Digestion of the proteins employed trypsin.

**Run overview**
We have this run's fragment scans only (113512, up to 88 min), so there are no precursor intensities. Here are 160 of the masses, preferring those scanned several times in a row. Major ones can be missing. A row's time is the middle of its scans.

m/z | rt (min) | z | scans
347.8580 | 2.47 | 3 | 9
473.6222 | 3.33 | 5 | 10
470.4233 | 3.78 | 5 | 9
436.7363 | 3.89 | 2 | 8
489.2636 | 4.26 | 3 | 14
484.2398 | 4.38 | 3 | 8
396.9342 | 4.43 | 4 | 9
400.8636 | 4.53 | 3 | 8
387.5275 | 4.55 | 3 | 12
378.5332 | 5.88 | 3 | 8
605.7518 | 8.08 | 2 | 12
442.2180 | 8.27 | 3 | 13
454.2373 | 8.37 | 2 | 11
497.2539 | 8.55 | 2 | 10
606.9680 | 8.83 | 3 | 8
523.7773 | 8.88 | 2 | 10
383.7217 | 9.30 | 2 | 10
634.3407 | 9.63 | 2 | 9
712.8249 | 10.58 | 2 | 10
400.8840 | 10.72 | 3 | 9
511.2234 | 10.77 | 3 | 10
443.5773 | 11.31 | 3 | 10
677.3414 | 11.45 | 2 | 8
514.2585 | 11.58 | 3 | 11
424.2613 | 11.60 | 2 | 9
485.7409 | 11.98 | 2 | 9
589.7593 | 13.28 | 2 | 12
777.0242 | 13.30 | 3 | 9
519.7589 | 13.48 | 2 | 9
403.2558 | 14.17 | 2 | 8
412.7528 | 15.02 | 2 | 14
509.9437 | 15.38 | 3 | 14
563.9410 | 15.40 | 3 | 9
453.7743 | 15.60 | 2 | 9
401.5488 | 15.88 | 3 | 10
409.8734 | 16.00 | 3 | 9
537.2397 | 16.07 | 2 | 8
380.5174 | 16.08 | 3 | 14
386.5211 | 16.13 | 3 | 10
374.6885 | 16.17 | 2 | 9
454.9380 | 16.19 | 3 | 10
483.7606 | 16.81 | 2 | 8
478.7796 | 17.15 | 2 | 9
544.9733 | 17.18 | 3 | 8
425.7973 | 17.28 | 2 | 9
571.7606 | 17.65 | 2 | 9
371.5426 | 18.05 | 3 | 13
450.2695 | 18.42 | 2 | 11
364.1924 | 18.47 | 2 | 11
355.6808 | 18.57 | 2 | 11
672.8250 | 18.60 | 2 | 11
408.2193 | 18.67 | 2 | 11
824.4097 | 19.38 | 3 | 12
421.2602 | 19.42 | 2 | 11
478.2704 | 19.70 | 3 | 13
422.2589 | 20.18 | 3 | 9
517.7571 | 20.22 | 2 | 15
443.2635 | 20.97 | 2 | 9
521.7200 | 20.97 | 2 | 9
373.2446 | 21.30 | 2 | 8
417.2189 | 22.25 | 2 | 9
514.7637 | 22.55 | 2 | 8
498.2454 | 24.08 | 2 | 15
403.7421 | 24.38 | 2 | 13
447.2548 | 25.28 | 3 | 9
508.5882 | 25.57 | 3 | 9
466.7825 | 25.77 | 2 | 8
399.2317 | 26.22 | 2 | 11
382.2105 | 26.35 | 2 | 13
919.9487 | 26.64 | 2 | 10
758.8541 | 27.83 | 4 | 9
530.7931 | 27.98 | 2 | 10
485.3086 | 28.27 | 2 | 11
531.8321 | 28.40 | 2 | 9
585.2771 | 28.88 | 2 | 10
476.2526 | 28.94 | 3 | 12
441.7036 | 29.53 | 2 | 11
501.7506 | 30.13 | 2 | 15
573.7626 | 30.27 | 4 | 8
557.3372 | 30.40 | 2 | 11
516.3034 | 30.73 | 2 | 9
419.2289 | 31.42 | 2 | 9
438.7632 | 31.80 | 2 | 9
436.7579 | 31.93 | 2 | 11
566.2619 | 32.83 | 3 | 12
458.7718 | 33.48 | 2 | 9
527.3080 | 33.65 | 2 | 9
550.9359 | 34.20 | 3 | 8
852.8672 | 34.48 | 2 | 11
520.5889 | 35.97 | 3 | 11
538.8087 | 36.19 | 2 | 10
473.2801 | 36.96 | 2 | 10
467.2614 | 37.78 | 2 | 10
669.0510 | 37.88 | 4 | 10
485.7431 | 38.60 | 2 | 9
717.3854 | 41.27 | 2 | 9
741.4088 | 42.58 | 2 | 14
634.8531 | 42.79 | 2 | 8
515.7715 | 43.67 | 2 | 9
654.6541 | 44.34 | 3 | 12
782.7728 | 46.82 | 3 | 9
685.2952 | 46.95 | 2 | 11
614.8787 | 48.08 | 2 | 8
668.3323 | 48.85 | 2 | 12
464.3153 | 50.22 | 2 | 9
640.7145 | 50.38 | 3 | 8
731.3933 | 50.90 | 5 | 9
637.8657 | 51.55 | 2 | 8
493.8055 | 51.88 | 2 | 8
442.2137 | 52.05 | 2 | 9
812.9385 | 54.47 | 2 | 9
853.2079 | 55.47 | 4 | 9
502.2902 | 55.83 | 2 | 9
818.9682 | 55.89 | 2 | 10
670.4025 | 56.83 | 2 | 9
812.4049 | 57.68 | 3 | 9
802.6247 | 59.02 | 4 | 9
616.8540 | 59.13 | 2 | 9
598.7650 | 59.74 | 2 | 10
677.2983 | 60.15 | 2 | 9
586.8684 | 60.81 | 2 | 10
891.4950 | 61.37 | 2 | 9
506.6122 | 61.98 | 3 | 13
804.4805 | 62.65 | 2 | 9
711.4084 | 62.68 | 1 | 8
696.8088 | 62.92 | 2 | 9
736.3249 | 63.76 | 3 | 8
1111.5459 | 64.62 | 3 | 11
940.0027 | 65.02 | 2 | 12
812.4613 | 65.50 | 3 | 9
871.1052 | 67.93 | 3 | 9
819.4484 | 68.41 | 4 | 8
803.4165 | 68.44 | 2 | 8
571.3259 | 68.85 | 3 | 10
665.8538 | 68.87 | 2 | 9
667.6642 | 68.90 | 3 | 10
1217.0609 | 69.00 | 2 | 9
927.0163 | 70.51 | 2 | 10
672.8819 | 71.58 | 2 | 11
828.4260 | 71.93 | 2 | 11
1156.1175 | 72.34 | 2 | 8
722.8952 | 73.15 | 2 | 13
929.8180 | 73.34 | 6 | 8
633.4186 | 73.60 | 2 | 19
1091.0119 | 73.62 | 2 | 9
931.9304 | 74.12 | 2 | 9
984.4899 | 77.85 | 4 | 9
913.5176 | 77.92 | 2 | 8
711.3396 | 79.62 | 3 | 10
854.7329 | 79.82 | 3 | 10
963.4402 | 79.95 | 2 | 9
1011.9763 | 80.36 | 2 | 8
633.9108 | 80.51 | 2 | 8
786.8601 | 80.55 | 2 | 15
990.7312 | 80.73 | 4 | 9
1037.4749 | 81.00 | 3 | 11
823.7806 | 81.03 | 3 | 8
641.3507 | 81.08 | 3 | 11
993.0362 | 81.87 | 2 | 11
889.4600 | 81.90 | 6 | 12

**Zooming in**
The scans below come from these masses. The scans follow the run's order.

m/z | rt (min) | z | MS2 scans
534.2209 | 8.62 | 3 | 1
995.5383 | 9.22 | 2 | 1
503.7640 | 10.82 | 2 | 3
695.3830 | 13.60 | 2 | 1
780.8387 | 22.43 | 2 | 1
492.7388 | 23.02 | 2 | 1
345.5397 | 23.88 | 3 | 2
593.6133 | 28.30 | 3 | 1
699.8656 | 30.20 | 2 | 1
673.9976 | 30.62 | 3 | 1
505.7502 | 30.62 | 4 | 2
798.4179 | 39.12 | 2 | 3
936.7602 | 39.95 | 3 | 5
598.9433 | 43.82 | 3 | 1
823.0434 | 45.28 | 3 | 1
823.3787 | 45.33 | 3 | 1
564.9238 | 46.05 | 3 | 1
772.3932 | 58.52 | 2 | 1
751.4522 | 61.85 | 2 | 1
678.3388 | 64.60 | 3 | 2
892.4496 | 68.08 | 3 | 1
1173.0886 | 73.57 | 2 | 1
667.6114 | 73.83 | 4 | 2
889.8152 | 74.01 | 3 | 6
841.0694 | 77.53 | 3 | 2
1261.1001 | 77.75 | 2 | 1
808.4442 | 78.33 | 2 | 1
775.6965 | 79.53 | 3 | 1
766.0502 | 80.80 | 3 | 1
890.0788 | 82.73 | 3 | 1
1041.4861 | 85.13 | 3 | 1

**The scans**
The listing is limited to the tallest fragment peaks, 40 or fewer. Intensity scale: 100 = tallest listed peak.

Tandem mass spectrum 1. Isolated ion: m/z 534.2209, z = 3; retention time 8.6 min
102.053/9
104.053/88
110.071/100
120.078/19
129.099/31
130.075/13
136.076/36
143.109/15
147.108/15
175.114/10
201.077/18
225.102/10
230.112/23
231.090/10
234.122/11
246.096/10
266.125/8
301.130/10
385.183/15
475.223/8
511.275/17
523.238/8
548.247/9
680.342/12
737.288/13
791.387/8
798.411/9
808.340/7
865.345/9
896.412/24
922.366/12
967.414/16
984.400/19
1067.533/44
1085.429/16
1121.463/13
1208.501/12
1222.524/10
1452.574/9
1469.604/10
Assignments: 102.053 -> y1-H2O | 104.053 -> imm(M) | 110.071 -> imm(H) | 136.076 -> imm(Y) | 230.112 -> y2-H2O | 266.125 -> internal HQ | 301.130 -> internal YH | 385.183 -> y3 | 548.247 -> y4 | 984.400 -> y8 | 1121.463 -> y9 | 1208.501 -> y10 | 1452.574 -> y12-NH3 | 1469.604 -> y12
Best hit: MNFSHGSYEYHQT
Est. probability: 99%

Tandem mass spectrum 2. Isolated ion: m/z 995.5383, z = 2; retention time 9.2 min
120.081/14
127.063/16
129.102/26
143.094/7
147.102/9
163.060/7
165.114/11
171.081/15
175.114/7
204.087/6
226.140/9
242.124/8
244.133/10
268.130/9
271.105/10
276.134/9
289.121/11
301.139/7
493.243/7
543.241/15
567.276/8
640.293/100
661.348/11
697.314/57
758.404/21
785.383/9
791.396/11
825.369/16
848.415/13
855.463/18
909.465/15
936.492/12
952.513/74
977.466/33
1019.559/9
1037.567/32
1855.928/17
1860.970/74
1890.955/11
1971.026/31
Assignments: 129.102 -> y1-H2O | 567.276 -> internal PPTAAE | 661.348 -> y6 | 758.404 -> y7 | 855.463 -> y8 | 952.513 -> y9 | 1019.559 -> b10-H2O | 1037.567 -> b10 | 1860.970 -> y18
Best hit: KPPTAAELQTPPPPQSTTK selected as M+1
Est. probability: 90%

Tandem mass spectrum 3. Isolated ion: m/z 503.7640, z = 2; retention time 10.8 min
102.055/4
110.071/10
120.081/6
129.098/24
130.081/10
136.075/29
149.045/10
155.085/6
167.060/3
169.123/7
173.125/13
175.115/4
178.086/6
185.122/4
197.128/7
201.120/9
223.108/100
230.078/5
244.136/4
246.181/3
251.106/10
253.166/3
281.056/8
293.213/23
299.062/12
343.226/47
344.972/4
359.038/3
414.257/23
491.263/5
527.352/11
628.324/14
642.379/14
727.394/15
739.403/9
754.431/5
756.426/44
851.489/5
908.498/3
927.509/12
Assignments: 136.075 -> imm(Y) | 197.128 -> internal PV | 223.108 -> a2 | 230.078 -> internal ND | 246.181 -> y2 | 251.106 -> b2 | 527.352 -> y5 | 642.379 -> y6 | 739.403 -> y7-NH3 | 756.426 -> y7
Best hit: SYNDIAPVK
Est. probability: 99%

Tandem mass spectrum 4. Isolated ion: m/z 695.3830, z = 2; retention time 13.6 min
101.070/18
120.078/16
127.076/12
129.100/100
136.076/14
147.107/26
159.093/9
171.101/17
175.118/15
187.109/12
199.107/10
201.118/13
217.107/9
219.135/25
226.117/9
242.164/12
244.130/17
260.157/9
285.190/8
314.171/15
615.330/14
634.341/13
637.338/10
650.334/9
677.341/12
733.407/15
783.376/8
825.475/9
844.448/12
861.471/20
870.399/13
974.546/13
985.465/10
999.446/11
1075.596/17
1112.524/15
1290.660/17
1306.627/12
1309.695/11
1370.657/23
Assignments: 101.070 -> imm(Q) | 129.100 -> y1-H2O | 187.109 -> b2 | 634.341 -> y6 | 637.338 -> y12-NH3++ | 733.407 -> y7 | 844.448 -> y8-NH3 | 861.471 -> y8 | 974.546 -> y9 | 1075.596 -> y10
Best hit: VSQTLQVTEGTVK
Est. probability: 98%

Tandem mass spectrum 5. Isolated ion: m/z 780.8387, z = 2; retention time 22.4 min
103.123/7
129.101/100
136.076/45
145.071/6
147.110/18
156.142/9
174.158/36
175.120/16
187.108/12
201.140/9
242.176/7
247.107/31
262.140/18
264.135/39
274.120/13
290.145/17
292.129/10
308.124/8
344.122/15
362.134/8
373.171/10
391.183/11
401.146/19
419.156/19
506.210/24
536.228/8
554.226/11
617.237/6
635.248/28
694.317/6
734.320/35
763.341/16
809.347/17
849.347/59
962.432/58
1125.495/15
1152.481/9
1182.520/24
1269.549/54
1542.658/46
Assignments: 129.101 -> y1-H2O | 136.076 -> imm(Y) | 262.140 -> y2 | 264.135 -> a2 | 274.120 -> b2-H2O | 292.129 -> b2 | 308.124 -> internal YSG | 362.134 -> b3-NH3 | 373.171 -> y3-H2O | 391.183 -> y3 | 419.156 -> b4-NH3 | 506.210 -> y4 | 617.237 -> y5-H2O | 635.248 -> y5 | 694.317 -> b6-H2O | 734.320 -> y6 | 809.347 -> b7-H2O | 849.347 -> y7 | 962.432 -> y8 | 1125.495 -> y9 | 1152.481 -> b10-H2O | 1182.520 -> y10 | 1269.549 -> y11
Best hit: QYSGYLDVEDEDK
Est. probability: 99%

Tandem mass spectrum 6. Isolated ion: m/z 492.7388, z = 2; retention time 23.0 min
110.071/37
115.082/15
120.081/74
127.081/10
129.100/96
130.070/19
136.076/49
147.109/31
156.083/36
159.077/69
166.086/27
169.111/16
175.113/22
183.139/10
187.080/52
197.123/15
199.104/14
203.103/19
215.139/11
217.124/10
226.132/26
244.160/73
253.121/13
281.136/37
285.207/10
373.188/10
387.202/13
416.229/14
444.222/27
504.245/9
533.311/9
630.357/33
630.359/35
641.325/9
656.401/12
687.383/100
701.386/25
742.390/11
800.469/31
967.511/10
Assignments: 120.081 -> imm(F) | 166.086 -> y1 | 253.121 -> y2 | 504.245 -> b4
Best hit: M[Oxidation]KVEIDSF
Est. probability: 55%

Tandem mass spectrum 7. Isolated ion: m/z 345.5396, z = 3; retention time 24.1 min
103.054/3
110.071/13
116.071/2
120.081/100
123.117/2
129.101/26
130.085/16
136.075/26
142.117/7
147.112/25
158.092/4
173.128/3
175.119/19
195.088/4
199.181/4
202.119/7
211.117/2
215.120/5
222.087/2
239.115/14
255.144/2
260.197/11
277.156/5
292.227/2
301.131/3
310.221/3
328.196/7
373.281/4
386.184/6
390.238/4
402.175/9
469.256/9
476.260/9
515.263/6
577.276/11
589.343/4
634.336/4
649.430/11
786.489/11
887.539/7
Assignments: 110.071 -> imm(H) | 120.081 -> imm(F) | 129.101 -> y1-H2O | 130.085 -> y1-NH3 | 136.075 -> imm(Y) | 147.112 -> y1 | 211.117 -> internal TH-CO | 239.115 -> internal TH | 260.197 -> y2 | 277.156 -> internal YL | 301.131 -> internal HY | 373.281 -> y3 | 386.184 -> b3 | 390.238 -> internal YLL | 402.175 -> internal THY | 515.263 -> internal THYL | 649.430 -> y5 | 786.489 -> y6 | 887.539 -> y7
Best hit: FTHYLLLK
Est. probability: 99%

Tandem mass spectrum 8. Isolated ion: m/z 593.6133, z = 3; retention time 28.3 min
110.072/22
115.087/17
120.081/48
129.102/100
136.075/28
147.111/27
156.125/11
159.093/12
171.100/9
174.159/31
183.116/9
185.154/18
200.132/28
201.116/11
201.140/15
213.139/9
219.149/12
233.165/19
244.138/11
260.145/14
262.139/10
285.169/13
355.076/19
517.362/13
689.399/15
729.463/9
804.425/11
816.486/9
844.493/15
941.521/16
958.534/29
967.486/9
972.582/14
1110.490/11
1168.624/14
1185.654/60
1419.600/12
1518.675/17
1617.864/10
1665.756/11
Assignments: 110.072 -> imm(H) | 120.081 -> imm(F) | 129.102 -> y1-H2O | 147.111 -> y1 | 233.165 -> a2 | 262.139 -> y2 | 1110.490 -> y9 | 1419.600 -> y12 | 1518.675 -> y13 | 1665.756 -> y14
Best hit: LFVDGHDFTQEEVDK
Est. probability: 85%

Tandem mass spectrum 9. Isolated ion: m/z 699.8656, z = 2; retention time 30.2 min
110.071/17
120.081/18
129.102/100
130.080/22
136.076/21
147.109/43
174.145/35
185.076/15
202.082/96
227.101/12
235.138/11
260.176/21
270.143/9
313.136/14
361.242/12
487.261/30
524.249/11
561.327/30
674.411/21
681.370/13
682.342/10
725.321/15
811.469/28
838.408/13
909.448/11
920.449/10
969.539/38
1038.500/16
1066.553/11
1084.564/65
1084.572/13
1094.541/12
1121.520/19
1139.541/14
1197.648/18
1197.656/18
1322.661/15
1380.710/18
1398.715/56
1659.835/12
Assignments: 110.071 -> imm(H) | 129.102 -> y1-H2O | 202.082 -> b2 | 361.242 -> y3 | 561.327 -> y5 | 674.411 -> y6 | 725.321 -> b7 | 811.469 -> y7 | 838.408 -> b8 | 909.448 -> b9 | 969.539 -> y9 | 1038.500 -> b10 | 1066.553 -> y10-H2O | 1084.564 -> y10 | 1121.520 -> b11-H2O | 1139.541 -> b11 | 1197.648 -> y11
Best hit: SNIDGTHIAETLK
Est. probability: 50%
Other candidates: SNIDGTHLAETLK [50%]
These differ only by I and L, which have the same mass.

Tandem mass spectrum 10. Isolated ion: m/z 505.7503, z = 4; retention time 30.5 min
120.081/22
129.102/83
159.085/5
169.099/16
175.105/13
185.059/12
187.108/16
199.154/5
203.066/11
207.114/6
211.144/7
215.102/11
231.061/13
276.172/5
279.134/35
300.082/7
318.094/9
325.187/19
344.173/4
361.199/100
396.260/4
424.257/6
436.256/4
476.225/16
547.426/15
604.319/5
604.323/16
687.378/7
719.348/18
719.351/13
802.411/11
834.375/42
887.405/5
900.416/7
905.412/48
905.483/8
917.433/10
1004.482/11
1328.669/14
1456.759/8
Assignments: 120.081 -> imm(F) | 187.108 -> a2 | 203.066 -> internal DS | 211.144 -> internal PL | 215.102 -> b2 | 231.061 -> internal DD | 276.172 -> internal FK | 300.082 -> internal DDS-H2O | 318.094 -> internal DDS | 325.187 -> internal PLN | 344.173 -> y2-NH3 | 361.199 -> y2 | 424.257 -> internal PLNV | 476.225 -> y3 | 604.319 -> y4 | 719.348 -> y5 | 802.411 -> y13++ | 834.375 -> y6 | 887.405 -> y7-H2O | 905.412 -> y7 | 1004.482 -> y8 | 1328.669 -> y11 | 1456.759 -> y12
Best hit: VDDSFKPLNVADDKDWR
Est. probability: 99%

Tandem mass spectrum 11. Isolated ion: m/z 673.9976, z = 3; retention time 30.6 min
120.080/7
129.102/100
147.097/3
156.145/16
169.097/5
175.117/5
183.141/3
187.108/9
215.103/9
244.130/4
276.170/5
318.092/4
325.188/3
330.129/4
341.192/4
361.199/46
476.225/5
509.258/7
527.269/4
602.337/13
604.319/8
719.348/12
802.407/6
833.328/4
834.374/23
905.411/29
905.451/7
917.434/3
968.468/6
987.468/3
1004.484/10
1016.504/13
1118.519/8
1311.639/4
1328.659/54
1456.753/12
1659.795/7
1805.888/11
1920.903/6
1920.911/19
The same neutral mass as scan 10, in a different charge state and at about the same time. Shared peaks include that scan's y4, y5, y6, y7, y8, y11, y12 and y13++.
Assignments: 120.080 -> imm(F) | 175.117 -> y1 | 187.108 -> a2 | 215.103 -> b2 | 244.130 -> internal DK | 276.170 -> internal FK | 318.092 -> internal DDS | 325.188 -> internal PLN | 330.129 -> b3 | 361.199 -> y2 | 476.225 -> y3 | 604.319 -> y4 | 719.348 -> y5 | 802.407 -> y13++ | 834.374 -> y6 | 905.411 -> y7 | 1004.484 -> y8 | 1016.504 -> b9 | 1118.519 -> y9 | 1311.639 -> y11-NH3 | 1328.659 -> y11 | 1456.753 -> y12 | 1659.795 -> b15 | 1805.888 -> y15 | 1920.911 -> y16
Best hit: VDDSFKPLNVADDKDWR
Est. probability: 99%

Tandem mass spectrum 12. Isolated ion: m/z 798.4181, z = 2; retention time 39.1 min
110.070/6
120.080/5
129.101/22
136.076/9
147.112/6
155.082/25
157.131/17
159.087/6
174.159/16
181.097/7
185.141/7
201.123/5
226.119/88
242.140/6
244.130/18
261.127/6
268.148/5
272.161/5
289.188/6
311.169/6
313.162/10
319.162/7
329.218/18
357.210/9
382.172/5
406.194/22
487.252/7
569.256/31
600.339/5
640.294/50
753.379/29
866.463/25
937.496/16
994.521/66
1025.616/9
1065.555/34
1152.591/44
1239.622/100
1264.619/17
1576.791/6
Assignments: 129.101 -> y1-H2O | 136.076 -> imm(Y) | 147.112 -> y1 | 155.082 -> b2-H2O | 201.123 -> internal IS | 226.119 -> b3-H2O | 244.130 -> b3 | 272.161 -> internal AIS | 319.162 -> y3 | 329.218 -> a4 | 357.210 -> b4 | 406.194 -> y4 | 569.256 -> y5 | 640.294 -> y6 | 753.379 -> y7 | 866.463 -> y8 | 937.496 -> y9 | 994.521 -> y10 | 1065.555 -> y11 | 1152.591 -> y12 | 1239.622 -> y13
Best hit: ATAISSAGALIAYSGDK
Est. probability: 99%

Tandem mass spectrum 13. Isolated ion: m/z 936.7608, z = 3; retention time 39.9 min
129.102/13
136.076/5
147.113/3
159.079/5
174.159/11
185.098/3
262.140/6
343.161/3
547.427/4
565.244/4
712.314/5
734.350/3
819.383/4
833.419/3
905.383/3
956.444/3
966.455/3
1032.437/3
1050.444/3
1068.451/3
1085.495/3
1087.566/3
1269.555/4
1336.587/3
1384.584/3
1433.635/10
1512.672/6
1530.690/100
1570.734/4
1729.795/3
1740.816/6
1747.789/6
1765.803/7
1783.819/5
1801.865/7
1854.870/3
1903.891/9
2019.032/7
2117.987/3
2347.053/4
Assignments: 129.102 -> y1-H2O | 136.076 -> imm(Y) | 147.113 -> y1 | 159.079 -> b2 | 262.140 -> y2 | 343.161 -> b4-H2O | 565.244 -> y5 | 712.314 -> y6 | 905.383 -> b9 | 956.444 -> y8 | 1050.444 -> b10-H2O | 1068.451 -> b10 | 1085.495 -> y9 | 1336.587 -> y11 | 1433.635 -> y12 | 1512.672 -> y13-H2O | 1530.690 -> y13 | 1740.816 -> y15 | 1903.891 -> y16 | 2117.987 -> y18 | 2347.053 -> y20
Best hit: TGTTTNDVDYPIPPNHEMIFSTDDK
Est. probability: 99%

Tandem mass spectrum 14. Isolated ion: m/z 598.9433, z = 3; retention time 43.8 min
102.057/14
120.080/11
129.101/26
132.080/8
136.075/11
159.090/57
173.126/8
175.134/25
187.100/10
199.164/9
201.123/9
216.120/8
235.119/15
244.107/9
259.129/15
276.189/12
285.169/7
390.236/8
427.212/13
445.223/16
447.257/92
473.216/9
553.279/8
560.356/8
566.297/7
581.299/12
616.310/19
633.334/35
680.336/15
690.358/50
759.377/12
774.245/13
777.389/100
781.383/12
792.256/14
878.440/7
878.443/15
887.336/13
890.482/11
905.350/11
Assignments: none made
Best hit: not identified

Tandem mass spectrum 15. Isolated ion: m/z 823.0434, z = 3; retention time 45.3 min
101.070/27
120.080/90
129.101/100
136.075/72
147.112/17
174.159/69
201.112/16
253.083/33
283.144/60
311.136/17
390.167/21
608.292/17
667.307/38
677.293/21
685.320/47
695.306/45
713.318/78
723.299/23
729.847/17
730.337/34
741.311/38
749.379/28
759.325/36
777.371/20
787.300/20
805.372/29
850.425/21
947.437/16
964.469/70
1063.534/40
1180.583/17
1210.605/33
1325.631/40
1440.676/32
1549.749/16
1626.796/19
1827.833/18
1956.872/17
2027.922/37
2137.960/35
Assignments: 101.070 -> imm(Q) | 120.080 -> imm(F) | 129.101 -> y1-H2O | 136.075 -> imm(Y) | 147.112 -> y1 | 283.144 -> a2 | 311.136 -> b2 | 749.379 -> y6 | 850.425 -> y7 | 947.437 -> y8-NH3 | 964.469 -> y8 | 1063.534 -> y9 | 1210.605 -> y10 | 1325.631 -> y11 | 1549.749 -> y13-H2O | 1827.833 -> y15 | 1956.872 -> y16 | 2027.922 -> y17 | 2137.960 -> y18-H2O
Best hit: FYQAEMEELDFVNTTEESRK selected as M+1
Est. probability: 99%

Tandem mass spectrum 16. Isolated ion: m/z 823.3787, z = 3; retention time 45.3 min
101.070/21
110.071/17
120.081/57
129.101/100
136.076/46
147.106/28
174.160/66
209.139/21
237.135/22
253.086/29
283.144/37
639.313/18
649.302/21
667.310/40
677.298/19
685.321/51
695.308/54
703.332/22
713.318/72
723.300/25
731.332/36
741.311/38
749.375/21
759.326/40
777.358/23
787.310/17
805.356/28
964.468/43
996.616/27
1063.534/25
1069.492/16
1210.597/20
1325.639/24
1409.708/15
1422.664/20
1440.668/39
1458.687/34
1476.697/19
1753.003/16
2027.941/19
Assignments: 101.070 -> imm(Q) | 120.081 -> imm(F) | 129.101 -> y1-H2O | 136.076 -> imm(Y) | 283.144 -> a2 | 749.375 -> y6 | 964.468 -> y8 | 1063.534 -> y9 | 1069.492 -> y18-H2O++ | 1210.597 -> y10 | 1325.639 -> y11 | 2027.941 -> y17
Best hit: FYQAEMEELDFVNTTEESRK selected as M+2
Est. probability: 90%

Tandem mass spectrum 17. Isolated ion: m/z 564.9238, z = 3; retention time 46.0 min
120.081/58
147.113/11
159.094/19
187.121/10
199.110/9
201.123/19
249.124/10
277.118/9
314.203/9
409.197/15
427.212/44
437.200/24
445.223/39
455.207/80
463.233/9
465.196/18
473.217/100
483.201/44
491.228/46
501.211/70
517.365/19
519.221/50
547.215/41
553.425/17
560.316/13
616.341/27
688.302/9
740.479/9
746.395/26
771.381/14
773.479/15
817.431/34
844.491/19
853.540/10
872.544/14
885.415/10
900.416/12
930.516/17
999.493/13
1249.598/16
Assignments: 120.081 -> imm(F) | 147.113 -> y1 | 159.094 -> imm(W) | 771.381 -> y6 | 900.416 -> y7 | 999.493 -> y8
Best hit: EDFDSVVEHWDSVK selected as M+1
Est. probability: 70%

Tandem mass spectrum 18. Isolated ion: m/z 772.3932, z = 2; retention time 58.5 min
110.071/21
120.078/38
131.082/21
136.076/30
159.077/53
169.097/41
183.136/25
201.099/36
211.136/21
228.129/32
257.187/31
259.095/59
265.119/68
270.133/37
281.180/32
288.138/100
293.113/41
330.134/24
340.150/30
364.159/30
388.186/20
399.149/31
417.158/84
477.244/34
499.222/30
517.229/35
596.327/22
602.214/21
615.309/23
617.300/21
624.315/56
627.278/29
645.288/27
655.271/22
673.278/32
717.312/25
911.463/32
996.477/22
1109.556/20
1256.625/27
Assignments: 110.071 -> imm(H) | 120.078 -> imm(F) | 136.076 -> imm(Y) | 265.119 -> a2 | 293.113 -> b2 | 364.159 -> internal PEH | 388.186 -> b3-H2O | 477.244 -> internal LPEH | 615.309 -> b5-H2O | 624.315 -> internal PEHIF | 911.463 -> y8 | 996.477 -> b8 | 1109.556 -> b9 | 1256.625 -> b10
Best hit: EYLNLPEHIFPAT
Est. probability: 80%

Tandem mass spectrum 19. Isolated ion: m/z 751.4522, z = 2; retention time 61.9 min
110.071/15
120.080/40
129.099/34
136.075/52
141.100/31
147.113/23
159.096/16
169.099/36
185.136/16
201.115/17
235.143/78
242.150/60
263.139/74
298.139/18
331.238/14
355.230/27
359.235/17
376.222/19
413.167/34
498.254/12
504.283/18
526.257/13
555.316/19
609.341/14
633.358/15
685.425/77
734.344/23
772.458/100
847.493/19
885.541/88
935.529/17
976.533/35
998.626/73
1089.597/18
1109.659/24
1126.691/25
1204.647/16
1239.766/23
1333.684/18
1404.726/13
Assignments: 136.075 -> imm(Y) | 147.113 -> y1 | 235.143 -> a2 | 242.150 -> internal LQ | 263.139 -> b2 | 331.238 -> y3 | 376.222 -> b3 | 504.283 -> b4 | 685.425 -> y7 | 772.458 -> y8 | 885.541 -> y9 | 998.626 -> y10 | 1109.659 -> y11-NH3 | 1126.691 -> y11 | 1239.766 -> y12
Best hit: YVLQLLSPSGIIAK
Est. probability: 99%

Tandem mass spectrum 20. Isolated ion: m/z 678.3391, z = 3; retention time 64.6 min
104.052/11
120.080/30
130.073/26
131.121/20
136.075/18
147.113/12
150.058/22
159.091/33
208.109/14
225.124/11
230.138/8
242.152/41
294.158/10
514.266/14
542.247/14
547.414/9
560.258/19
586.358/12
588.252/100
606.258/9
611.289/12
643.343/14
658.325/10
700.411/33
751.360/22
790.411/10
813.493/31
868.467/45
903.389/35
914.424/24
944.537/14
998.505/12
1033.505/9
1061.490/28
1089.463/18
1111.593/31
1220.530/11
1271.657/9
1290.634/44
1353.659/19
Assignments: 104.052 -> imm(M) | 136.075 -> imm(Y) | 159.091 -> imm(W) | 586.358 -> y5 | 611.289 -> b5 | 700.411 -> y6 | 813.493 -> y7 | 903.389 -> b7 | 944.537 -> y8 | 1089.463 -> b8 | 1220.530 -> b9
Best hit: DRNPQYEWMLNALNLR
Est. probability: 90%

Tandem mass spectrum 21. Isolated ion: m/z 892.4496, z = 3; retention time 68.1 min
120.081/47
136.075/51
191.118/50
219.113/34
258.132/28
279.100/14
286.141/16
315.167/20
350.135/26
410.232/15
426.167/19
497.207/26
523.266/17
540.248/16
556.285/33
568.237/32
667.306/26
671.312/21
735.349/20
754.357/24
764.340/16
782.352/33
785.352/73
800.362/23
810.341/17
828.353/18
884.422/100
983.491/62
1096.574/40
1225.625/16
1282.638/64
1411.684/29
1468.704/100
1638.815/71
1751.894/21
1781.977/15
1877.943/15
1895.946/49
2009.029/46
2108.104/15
Assignments: 120.081 -> imm(F) | 136.075 -> imm(Y) | 191.118 -> a2 | 219.113 -> b2 | 279.100 -> internal YD | 286.141 -> internal DAV | 315.167 -> internal GSIG | 350.135 -> internal YDA | 426.167 -> internal FYD | 497.207 -> b4 | 540.248 -> a5 | 556.285 -> y5 | 568.237 -> b5 | 667.306 -> b6 | 671.312 -> y6 | 785.352 -> y7 | 884.422 -> y8 | 983.491 -> y9 | 1096.574 -> y10 | 1225.625 -> y11 | 1282.638 -> y12 | 1411.684 -> y13 | 1468.704 -> y14 | 1638.815 -> y16 | 1751.894 -> y17 | 1877.943 -> y19-H2O | 1895.946 -> y19 | 2009.029 -> y20 | 2108.104 -> y21
Best hit: AFYDAVLGSIGIGEGELVVNDSGHQK
Est. probability: 99%

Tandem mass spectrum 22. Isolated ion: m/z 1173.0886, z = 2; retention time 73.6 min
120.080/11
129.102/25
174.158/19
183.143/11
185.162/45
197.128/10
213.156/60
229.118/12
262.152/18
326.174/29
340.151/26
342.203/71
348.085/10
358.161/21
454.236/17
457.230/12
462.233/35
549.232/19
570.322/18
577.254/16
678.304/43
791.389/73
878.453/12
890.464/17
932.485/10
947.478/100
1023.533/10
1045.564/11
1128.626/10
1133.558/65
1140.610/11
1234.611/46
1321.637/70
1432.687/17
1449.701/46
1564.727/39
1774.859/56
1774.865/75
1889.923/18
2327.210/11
Assignments: 185.162 -> a2 | 213.156 -> b2 | 229.118 -> internal VE | 262.152 -> y2 | 340.151 -> internal EID-H2O | 342.203 -> b3 | 358.161 -> internal EID | 457.230 -> internal VEID | 462.233 -> y4 | 570.322 -> b5 | 577.254 -> y5 | 678.304 -> y6 | 791.389 -> y7 | 890.464 -> y8 | 947.478 -> y9 | 1023.533 -> b9 | 1133.558 -> y10 | 1234.611 -> y11 | 1321.637 -> y12 | 1432.687 -> y13-NH3 | 1449.701 -> y13 | 1564.727 -> y14 | 1774.859 -> y16
Best hit: LVEIDPLDQSTWGVLTDAESR selected as M+1
Est. probability: 99%

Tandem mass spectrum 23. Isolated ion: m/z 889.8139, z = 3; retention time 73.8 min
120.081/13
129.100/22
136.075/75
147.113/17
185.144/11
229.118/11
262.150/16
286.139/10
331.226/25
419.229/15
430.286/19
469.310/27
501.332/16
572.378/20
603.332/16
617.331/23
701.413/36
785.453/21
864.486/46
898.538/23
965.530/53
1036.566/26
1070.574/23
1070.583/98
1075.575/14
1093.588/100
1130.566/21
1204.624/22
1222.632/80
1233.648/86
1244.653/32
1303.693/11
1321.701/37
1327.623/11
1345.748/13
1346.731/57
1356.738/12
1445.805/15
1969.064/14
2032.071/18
Assignments: 136.075 -> imm(Y) | 147.113 -> y1 | 229.118 -> internal VE | 286.139 -> internal IGD | 469.310 -> b5 | 572.378 -> y6 | 617.331 -> b12++ | 701.413 -> y7 | 785.453 -> b8 | 864.486 -> y8 | 898.538 -> b9 | 965.530 -> y9 | 1036.566 -> y10 | 1070.583 -> b11 | 1075.575 -> y11-H2O | 1093.588 -> y11 | 1204.624 -> b24++ | 1222.632 -> y12 | 1233.648 -> b12 | 1303.693 -> y13-H2O | 1321.701 -> y13 | 1346.731 -> b13 | 1445.805 -> b14
Best hit: KVAGITTNIGDYLVEGATYEAAVALK
Est. probability: 99%

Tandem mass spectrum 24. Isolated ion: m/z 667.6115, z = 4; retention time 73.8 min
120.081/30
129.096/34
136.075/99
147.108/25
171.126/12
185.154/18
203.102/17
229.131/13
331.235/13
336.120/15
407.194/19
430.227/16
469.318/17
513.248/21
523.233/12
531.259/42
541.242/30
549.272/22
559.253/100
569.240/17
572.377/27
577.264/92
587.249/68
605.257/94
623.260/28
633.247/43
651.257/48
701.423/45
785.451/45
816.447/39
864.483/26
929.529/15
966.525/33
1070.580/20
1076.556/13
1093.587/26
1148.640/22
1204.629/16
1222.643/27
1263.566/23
Same neutral mass as scan 23, at another charge and at about the same time. The peaks in common include that scan's b8, b11, b24++, y6, y7, y8, y11 and y12.
Assignments: 136.075 -> imm(Y) | 331.235 -> y3 | 336.120 -> internal GDY | 469.318 -> b5 | 572.377 -> y6 | 701.423 -> y7 | 785.451 -> b8 | 816.447 -> b16++ | 864.483 -> y8 | 1070.580 -> b11 | 1076.556 -> y11-NH3 | 1093.587 -> y11 | 1204.629 -> b24++ | 1222.643 -> y12
Best hit: KVAGITTNIGDYLVEGATYEAAVALK
Est. probability: 90%

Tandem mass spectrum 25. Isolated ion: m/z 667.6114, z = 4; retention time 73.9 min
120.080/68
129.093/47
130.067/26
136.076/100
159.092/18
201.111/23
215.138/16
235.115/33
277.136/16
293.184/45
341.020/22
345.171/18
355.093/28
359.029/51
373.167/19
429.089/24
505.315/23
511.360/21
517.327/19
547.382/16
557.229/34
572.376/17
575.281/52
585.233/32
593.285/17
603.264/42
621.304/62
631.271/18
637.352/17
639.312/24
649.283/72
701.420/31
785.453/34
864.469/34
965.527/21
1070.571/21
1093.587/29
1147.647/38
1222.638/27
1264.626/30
The same precursor as scan 24 and at about the same time. Recurring here: that scan's b8, b11, y6, y7, y8, y11 and y12.
Assignments: 136.076 -> imm(Y) | 572.376 -> y6 | 701.420 -> y7 | 785.453 -> b8 | 864.469 -> y8 | 965.527 -> y9 | 1070.571 -> b11 | 1093.587 -> y11 | 1222.638 -> y12
Best hit: KVAGITTNIGDYLVEGATYEAAVALK
Est. probability: 90%

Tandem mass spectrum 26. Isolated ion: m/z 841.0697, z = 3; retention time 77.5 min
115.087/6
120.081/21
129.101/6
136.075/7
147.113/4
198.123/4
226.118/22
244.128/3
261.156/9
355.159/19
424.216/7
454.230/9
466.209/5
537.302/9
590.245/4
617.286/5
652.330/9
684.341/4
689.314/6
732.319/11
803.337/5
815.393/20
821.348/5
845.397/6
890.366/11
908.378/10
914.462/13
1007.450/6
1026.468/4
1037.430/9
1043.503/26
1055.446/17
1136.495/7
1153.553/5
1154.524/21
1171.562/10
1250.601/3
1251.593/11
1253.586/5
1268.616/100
Assignments: 120.081 -> imm(F) | 129.101 -> y1-H2O | 136.075 -> imm(Y) | 147.113 -> y1 | 198.123 -> internal PQ-CO | 226.118 -> internal PQ | 244.128 -> y2-NH3 | 261.156 -> y2 | 355.159 -> internal PQE | 424.216 -> y3 | 454.230 -> internal VPQE | 466.209 -> b4 | 537.302 -> y4 | 590.245 -> internal PEESF | 652.330 -> y5 | 684.341 -> y11++ | 689.314 -> internal PEESFV | 732.319 -> internal PQEVYD | 803.337 -> b7-H2O | 815.393 -> y6 | 821.348 -> b7 | 890.366 -> b8-H2O | 908.378 -> b8 | 914.462 -> y7 | 1026.468 -> y8-NH3 | 1037.430 -> b9-H2O | 1043.503 -> y8 | 1055.446 -> b9 | 1136.495 -> b10-H2O | 1153.553 -> y9-H2O | 1154.524 -> b10 | 1171.562 -> y9 | 1250.601 -> y10-H2O | 1251.593 -> y10-NH3 | 1253.586 -> b11 | 1268.616 -> y10
Best hit: FGFNPEESFVVPQEVYDLYNK
Est. probability: 99%

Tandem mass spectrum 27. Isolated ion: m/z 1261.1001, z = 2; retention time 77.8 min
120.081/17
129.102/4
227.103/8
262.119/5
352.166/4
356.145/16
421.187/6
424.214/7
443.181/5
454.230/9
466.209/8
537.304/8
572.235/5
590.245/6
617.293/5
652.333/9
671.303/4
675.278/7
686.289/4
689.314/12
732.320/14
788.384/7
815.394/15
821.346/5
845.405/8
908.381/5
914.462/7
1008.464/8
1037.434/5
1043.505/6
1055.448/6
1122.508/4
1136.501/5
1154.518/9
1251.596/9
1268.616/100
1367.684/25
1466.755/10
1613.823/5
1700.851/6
Same neutral mass as scan 26, at another charge and at about the same time. Recurring here: scan 26's b9, b10, y4, y5, y6, y7, y8 and y10.
Assignments: 120.081 -> imm(F) | 129.102 -> y1-H2O | 227.103 -> internal PE | 262.119 -> internal FN | 352.166 -> b3 | 356.145 -> internal PEE | 443.181 -> internal PEES | 454.230 -> internal VPQE | 466.209 -> b4 | 537.304 -> y4 | 590.245 -> internal PEESF | 617.293 -> internal PQEVY | 652.333 -> y5 | 675.278 -> b6-NH3 | 689.314 -> internal PEESFV | 732.320 -> internal PQEVYD | 815.394 -> y6 | 821.346 -> b7 | 908.381 -> b8 | 914.462 -> y7 | 1037.434 -> b9-H2O | 1043.505 -> y8 | 1055.448 -> b9 | 1136.501 -> b10-H2O | 1154.518 -> b10 | 1251.596 -> y10-NH3 | 1268.616 -> y10 | 1367.684 -> y11 | 1466.755 -> y12 | 1613.823 -> y13 | 1700.851 -> y14
Best hit: FGFNPEESFVVPQEVYDLYNK
Est. probability: 99%

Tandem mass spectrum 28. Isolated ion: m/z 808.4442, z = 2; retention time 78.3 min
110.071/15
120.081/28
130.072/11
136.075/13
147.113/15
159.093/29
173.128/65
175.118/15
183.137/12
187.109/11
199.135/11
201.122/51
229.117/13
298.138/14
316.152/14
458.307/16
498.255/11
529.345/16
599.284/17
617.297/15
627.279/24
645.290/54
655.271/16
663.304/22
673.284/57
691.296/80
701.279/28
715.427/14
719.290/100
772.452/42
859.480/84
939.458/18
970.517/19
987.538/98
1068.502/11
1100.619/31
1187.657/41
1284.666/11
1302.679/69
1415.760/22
Assignments: 159.093 -> imm(W) | 173.128 -> a2 | 175.118 -> y1 | 201.122 -> b2 | 229.117 -> internal ID | 298.138 -> internal IDS-H2O | 316.152 -> internal IDS | 458.307 -> y4 | 498.255 -> b5-H2O | 529.345 -> y5 | 715.427 -> y6 | 772.452 -> y7 | 859.480 -> y8 | 970.517 -> y9-NH3 | 987.538 -> y9 | 1100.619 -> y10 | 1187.657 -> y11 | 1284.666 -> y12-H2O | 1302.679 -> y12 | 1415.760 -> y13
Best hit: SIIDSLQSGWAGILR
Est. probability: 99%

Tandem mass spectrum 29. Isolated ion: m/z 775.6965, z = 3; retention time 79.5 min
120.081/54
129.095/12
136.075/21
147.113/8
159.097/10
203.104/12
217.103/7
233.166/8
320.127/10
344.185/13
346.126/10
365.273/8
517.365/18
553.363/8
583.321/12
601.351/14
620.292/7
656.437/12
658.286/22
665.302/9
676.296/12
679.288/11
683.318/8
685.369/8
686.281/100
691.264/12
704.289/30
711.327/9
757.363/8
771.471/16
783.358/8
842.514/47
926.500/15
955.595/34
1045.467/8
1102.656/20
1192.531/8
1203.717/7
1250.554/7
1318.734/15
Assignments: 120.081 -> imm(F) | 136.075 -> imm(Y) | 147.113 -> y1 | 620.292 -> y5 | 783.358 -> y6 | 1045.467 -> y8 | 1192.531 -> y9
Best hit: SLAPIWEATYFDFYEESQK selected as M+1
Est. probability: 80%

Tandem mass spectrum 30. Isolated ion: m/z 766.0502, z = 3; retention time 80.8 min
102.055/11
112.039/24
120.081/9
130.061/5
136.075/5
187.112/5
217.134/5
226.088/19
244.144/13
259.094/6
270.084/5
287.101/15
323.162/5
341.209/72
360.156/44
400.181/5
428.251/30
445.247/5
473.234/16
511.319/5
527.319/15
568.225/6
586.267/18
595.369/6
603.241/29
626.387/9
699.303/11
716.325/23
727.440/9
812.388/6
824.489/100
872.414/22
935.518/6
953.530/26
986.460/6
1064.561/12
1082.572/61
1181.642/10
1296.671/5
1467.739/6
Assignments: 102.055 -> a1 | 120.081 -> imm(F) | 259.094 -> internal EE | 287.101 -> internal GND | 360.156 -> internal PFD | 400.181 -> internal LGND | 428.251 -> y4 | 527.319 -> y5 | 603.241 -> b5 | 626.387 -> y6 | 699.303 -> b6-NH3 | 716.325 -> b6 | 727.440 -> y7 | 812.388 -> b7-NH3 | 824.489 -> y8 | 935.518 -> y9-H2O | 953.530 -> y9 | 1064.561 -> y10-H2O | 1082.572 -> y10 | 1181.642 -> y11 | 1296.671 -> y12 | 1467.739 -> y14
Best hit: [Acetyl]-SNPFDLLGNDVEEPTVVSPPK
Est. probability: 99%

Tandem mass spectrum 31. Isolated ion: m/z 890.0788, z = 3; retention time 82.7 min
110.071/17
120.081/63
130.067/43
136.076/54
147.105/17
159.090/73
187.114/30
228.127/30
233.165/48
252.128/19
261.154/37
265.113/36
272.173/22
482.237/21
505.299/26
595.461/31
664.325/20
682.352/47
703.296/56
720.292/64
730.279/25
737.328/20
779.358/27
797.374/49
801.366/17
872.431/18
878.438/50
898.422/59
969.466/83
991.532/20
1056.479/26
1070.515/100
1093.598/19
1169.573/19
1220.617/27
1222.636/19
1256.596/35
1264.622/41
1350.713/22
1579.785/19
Assignments: 120.081 -> imm(F) | 136.076 -> imm(Y) | 159.090 -> imm(W) | 233.165 -> a2 | 482.237 -> y4 | 682.352 -> y6 | 779.358 -> y7-H2O | 797.374 -> y7 | 898.422 -> y8 | 969.466 -> y9 | 1056.479 -> b9 | 1070.515 -> y10 | 1169.573 -> b10 | 1256.596 -> y11
Best hit: FIFFDGEEAINEWTATDSLYGSR
Est. probability: 90%

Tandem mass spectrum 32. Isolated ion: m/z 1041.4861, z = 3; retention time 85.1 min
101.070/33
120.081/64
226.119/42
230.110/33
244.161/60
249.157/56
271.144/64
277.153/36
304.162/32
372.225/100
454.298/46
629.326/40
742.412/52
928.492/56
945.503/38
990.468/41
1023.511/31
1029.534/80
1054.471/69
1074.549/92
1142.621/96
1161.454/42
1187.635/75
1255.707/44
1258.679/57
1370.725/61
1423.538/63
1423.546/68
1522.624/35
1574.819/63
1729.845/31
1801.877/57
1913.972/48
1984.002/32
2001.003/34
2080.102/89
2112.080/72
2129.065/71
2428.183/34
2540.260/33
Assignments: 101.070 -> imm(Q) | 120.081 -> imm(F) | 244.161 -> y2 | 454.298 -> y4 | 928.492 -> y8-NH3 | 945.503 -> y8 | 1074.549 -> y9 | 1161.454 -> b10 | 1187.635 -> y10 | 1258.679 -> y11 | 1423.546 -> b12 | 1522.624 -> b13 | 2540.260 -> y22-H2O
Best hit: SEFAEHEAEMFDVVNQAIEEFNTPLPK selected as M+1
Est. probability: 80%
Other candidates: SEFAEHEAEMFDVVN[Deamidated]QAIEEFNTPLPK [5%]
A deamidated peptide is hard to tell from a heavier isotope of the unmodified one.

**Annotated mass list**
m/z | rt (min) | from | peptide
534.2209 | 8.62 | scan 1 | MNFSHGSYEYHQT
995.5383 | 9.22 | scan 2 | KPPTAAELQTPPPPQSTTK selected as M+1
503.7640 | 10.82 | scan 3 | SYNDIAPVK
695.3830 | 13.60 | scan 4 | VSQTLQVTEGTVK
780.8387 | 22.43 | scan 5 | QYSGYLDVEDEDK
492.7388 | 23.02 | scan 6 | M[Oxidation]KVEIDSF (uncertain)
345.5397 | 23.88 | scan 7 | FTHYLLLK
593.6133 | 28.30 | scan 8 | LFVDGHDFTQEEVDK
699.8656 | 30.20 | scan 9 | SNIDGTHIAETLK (I or L uncertain)
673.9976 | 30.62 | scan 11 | VDDSFKPLNVADDKDWR
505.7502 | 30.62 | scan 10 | VDDSFKPLNVADDKDWR
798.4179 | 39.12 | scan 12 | ATAISSAGALIAYSGDK
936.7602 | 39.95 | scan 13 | TGTTTNDVDYPIPPNHEMIFSTDDK
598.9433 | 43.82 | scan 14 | no label
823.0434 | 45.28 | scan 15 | FYQAEMEELDFVNTTEESRK selected as M+1
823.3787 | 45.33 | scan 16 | FYQAEMEELDFVNTTEESRK selected as M+2
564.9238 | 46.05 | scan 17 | EDFDSVVEHWDSVK selected as M+1 (uncertain)
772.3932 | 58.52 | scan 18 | EYLNLPEHIFPAT (uncertain)
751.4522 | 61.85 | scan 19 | YVLQLLSPSGIIAK
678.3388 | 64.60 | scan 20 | DRNPQYEWMLNALNLR
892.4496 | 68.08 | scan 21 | AFYDAVLGSIGIGEGELVVNDSGHQK
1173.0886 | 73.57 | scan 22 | LVEIDPLDQSTWGVLTDAESR selected as M+1
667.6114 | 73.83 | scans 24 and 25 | KVAGITTNIGDYLVEGATYEAAVALK
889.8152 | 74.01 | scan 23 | KVAGITTNIGDYLVEGATYEAAVALK
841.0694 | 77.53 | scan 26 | FGFNPEESFVVPQEVYDLYNK
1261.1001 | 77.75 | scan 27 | FGFNPEESFVVPQEVYDLYNK
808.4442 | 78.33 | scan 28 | SIIDSLQSGWAGILR
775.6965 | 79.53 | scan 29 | SLAPIWEATYFDFYEESQK selected as M+1 (uncertain)
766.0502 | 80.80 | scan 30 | [Acetyl]-SNPFDLLGNDVEEPTVVSPPK
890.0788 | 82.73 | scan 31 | FIFFDGEEAINEWTATDSLYGSR
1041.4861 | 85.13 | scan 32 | SEFAEHEAEMFDVVNQAIEEFNTPLPK selected as M+1 (uncertain)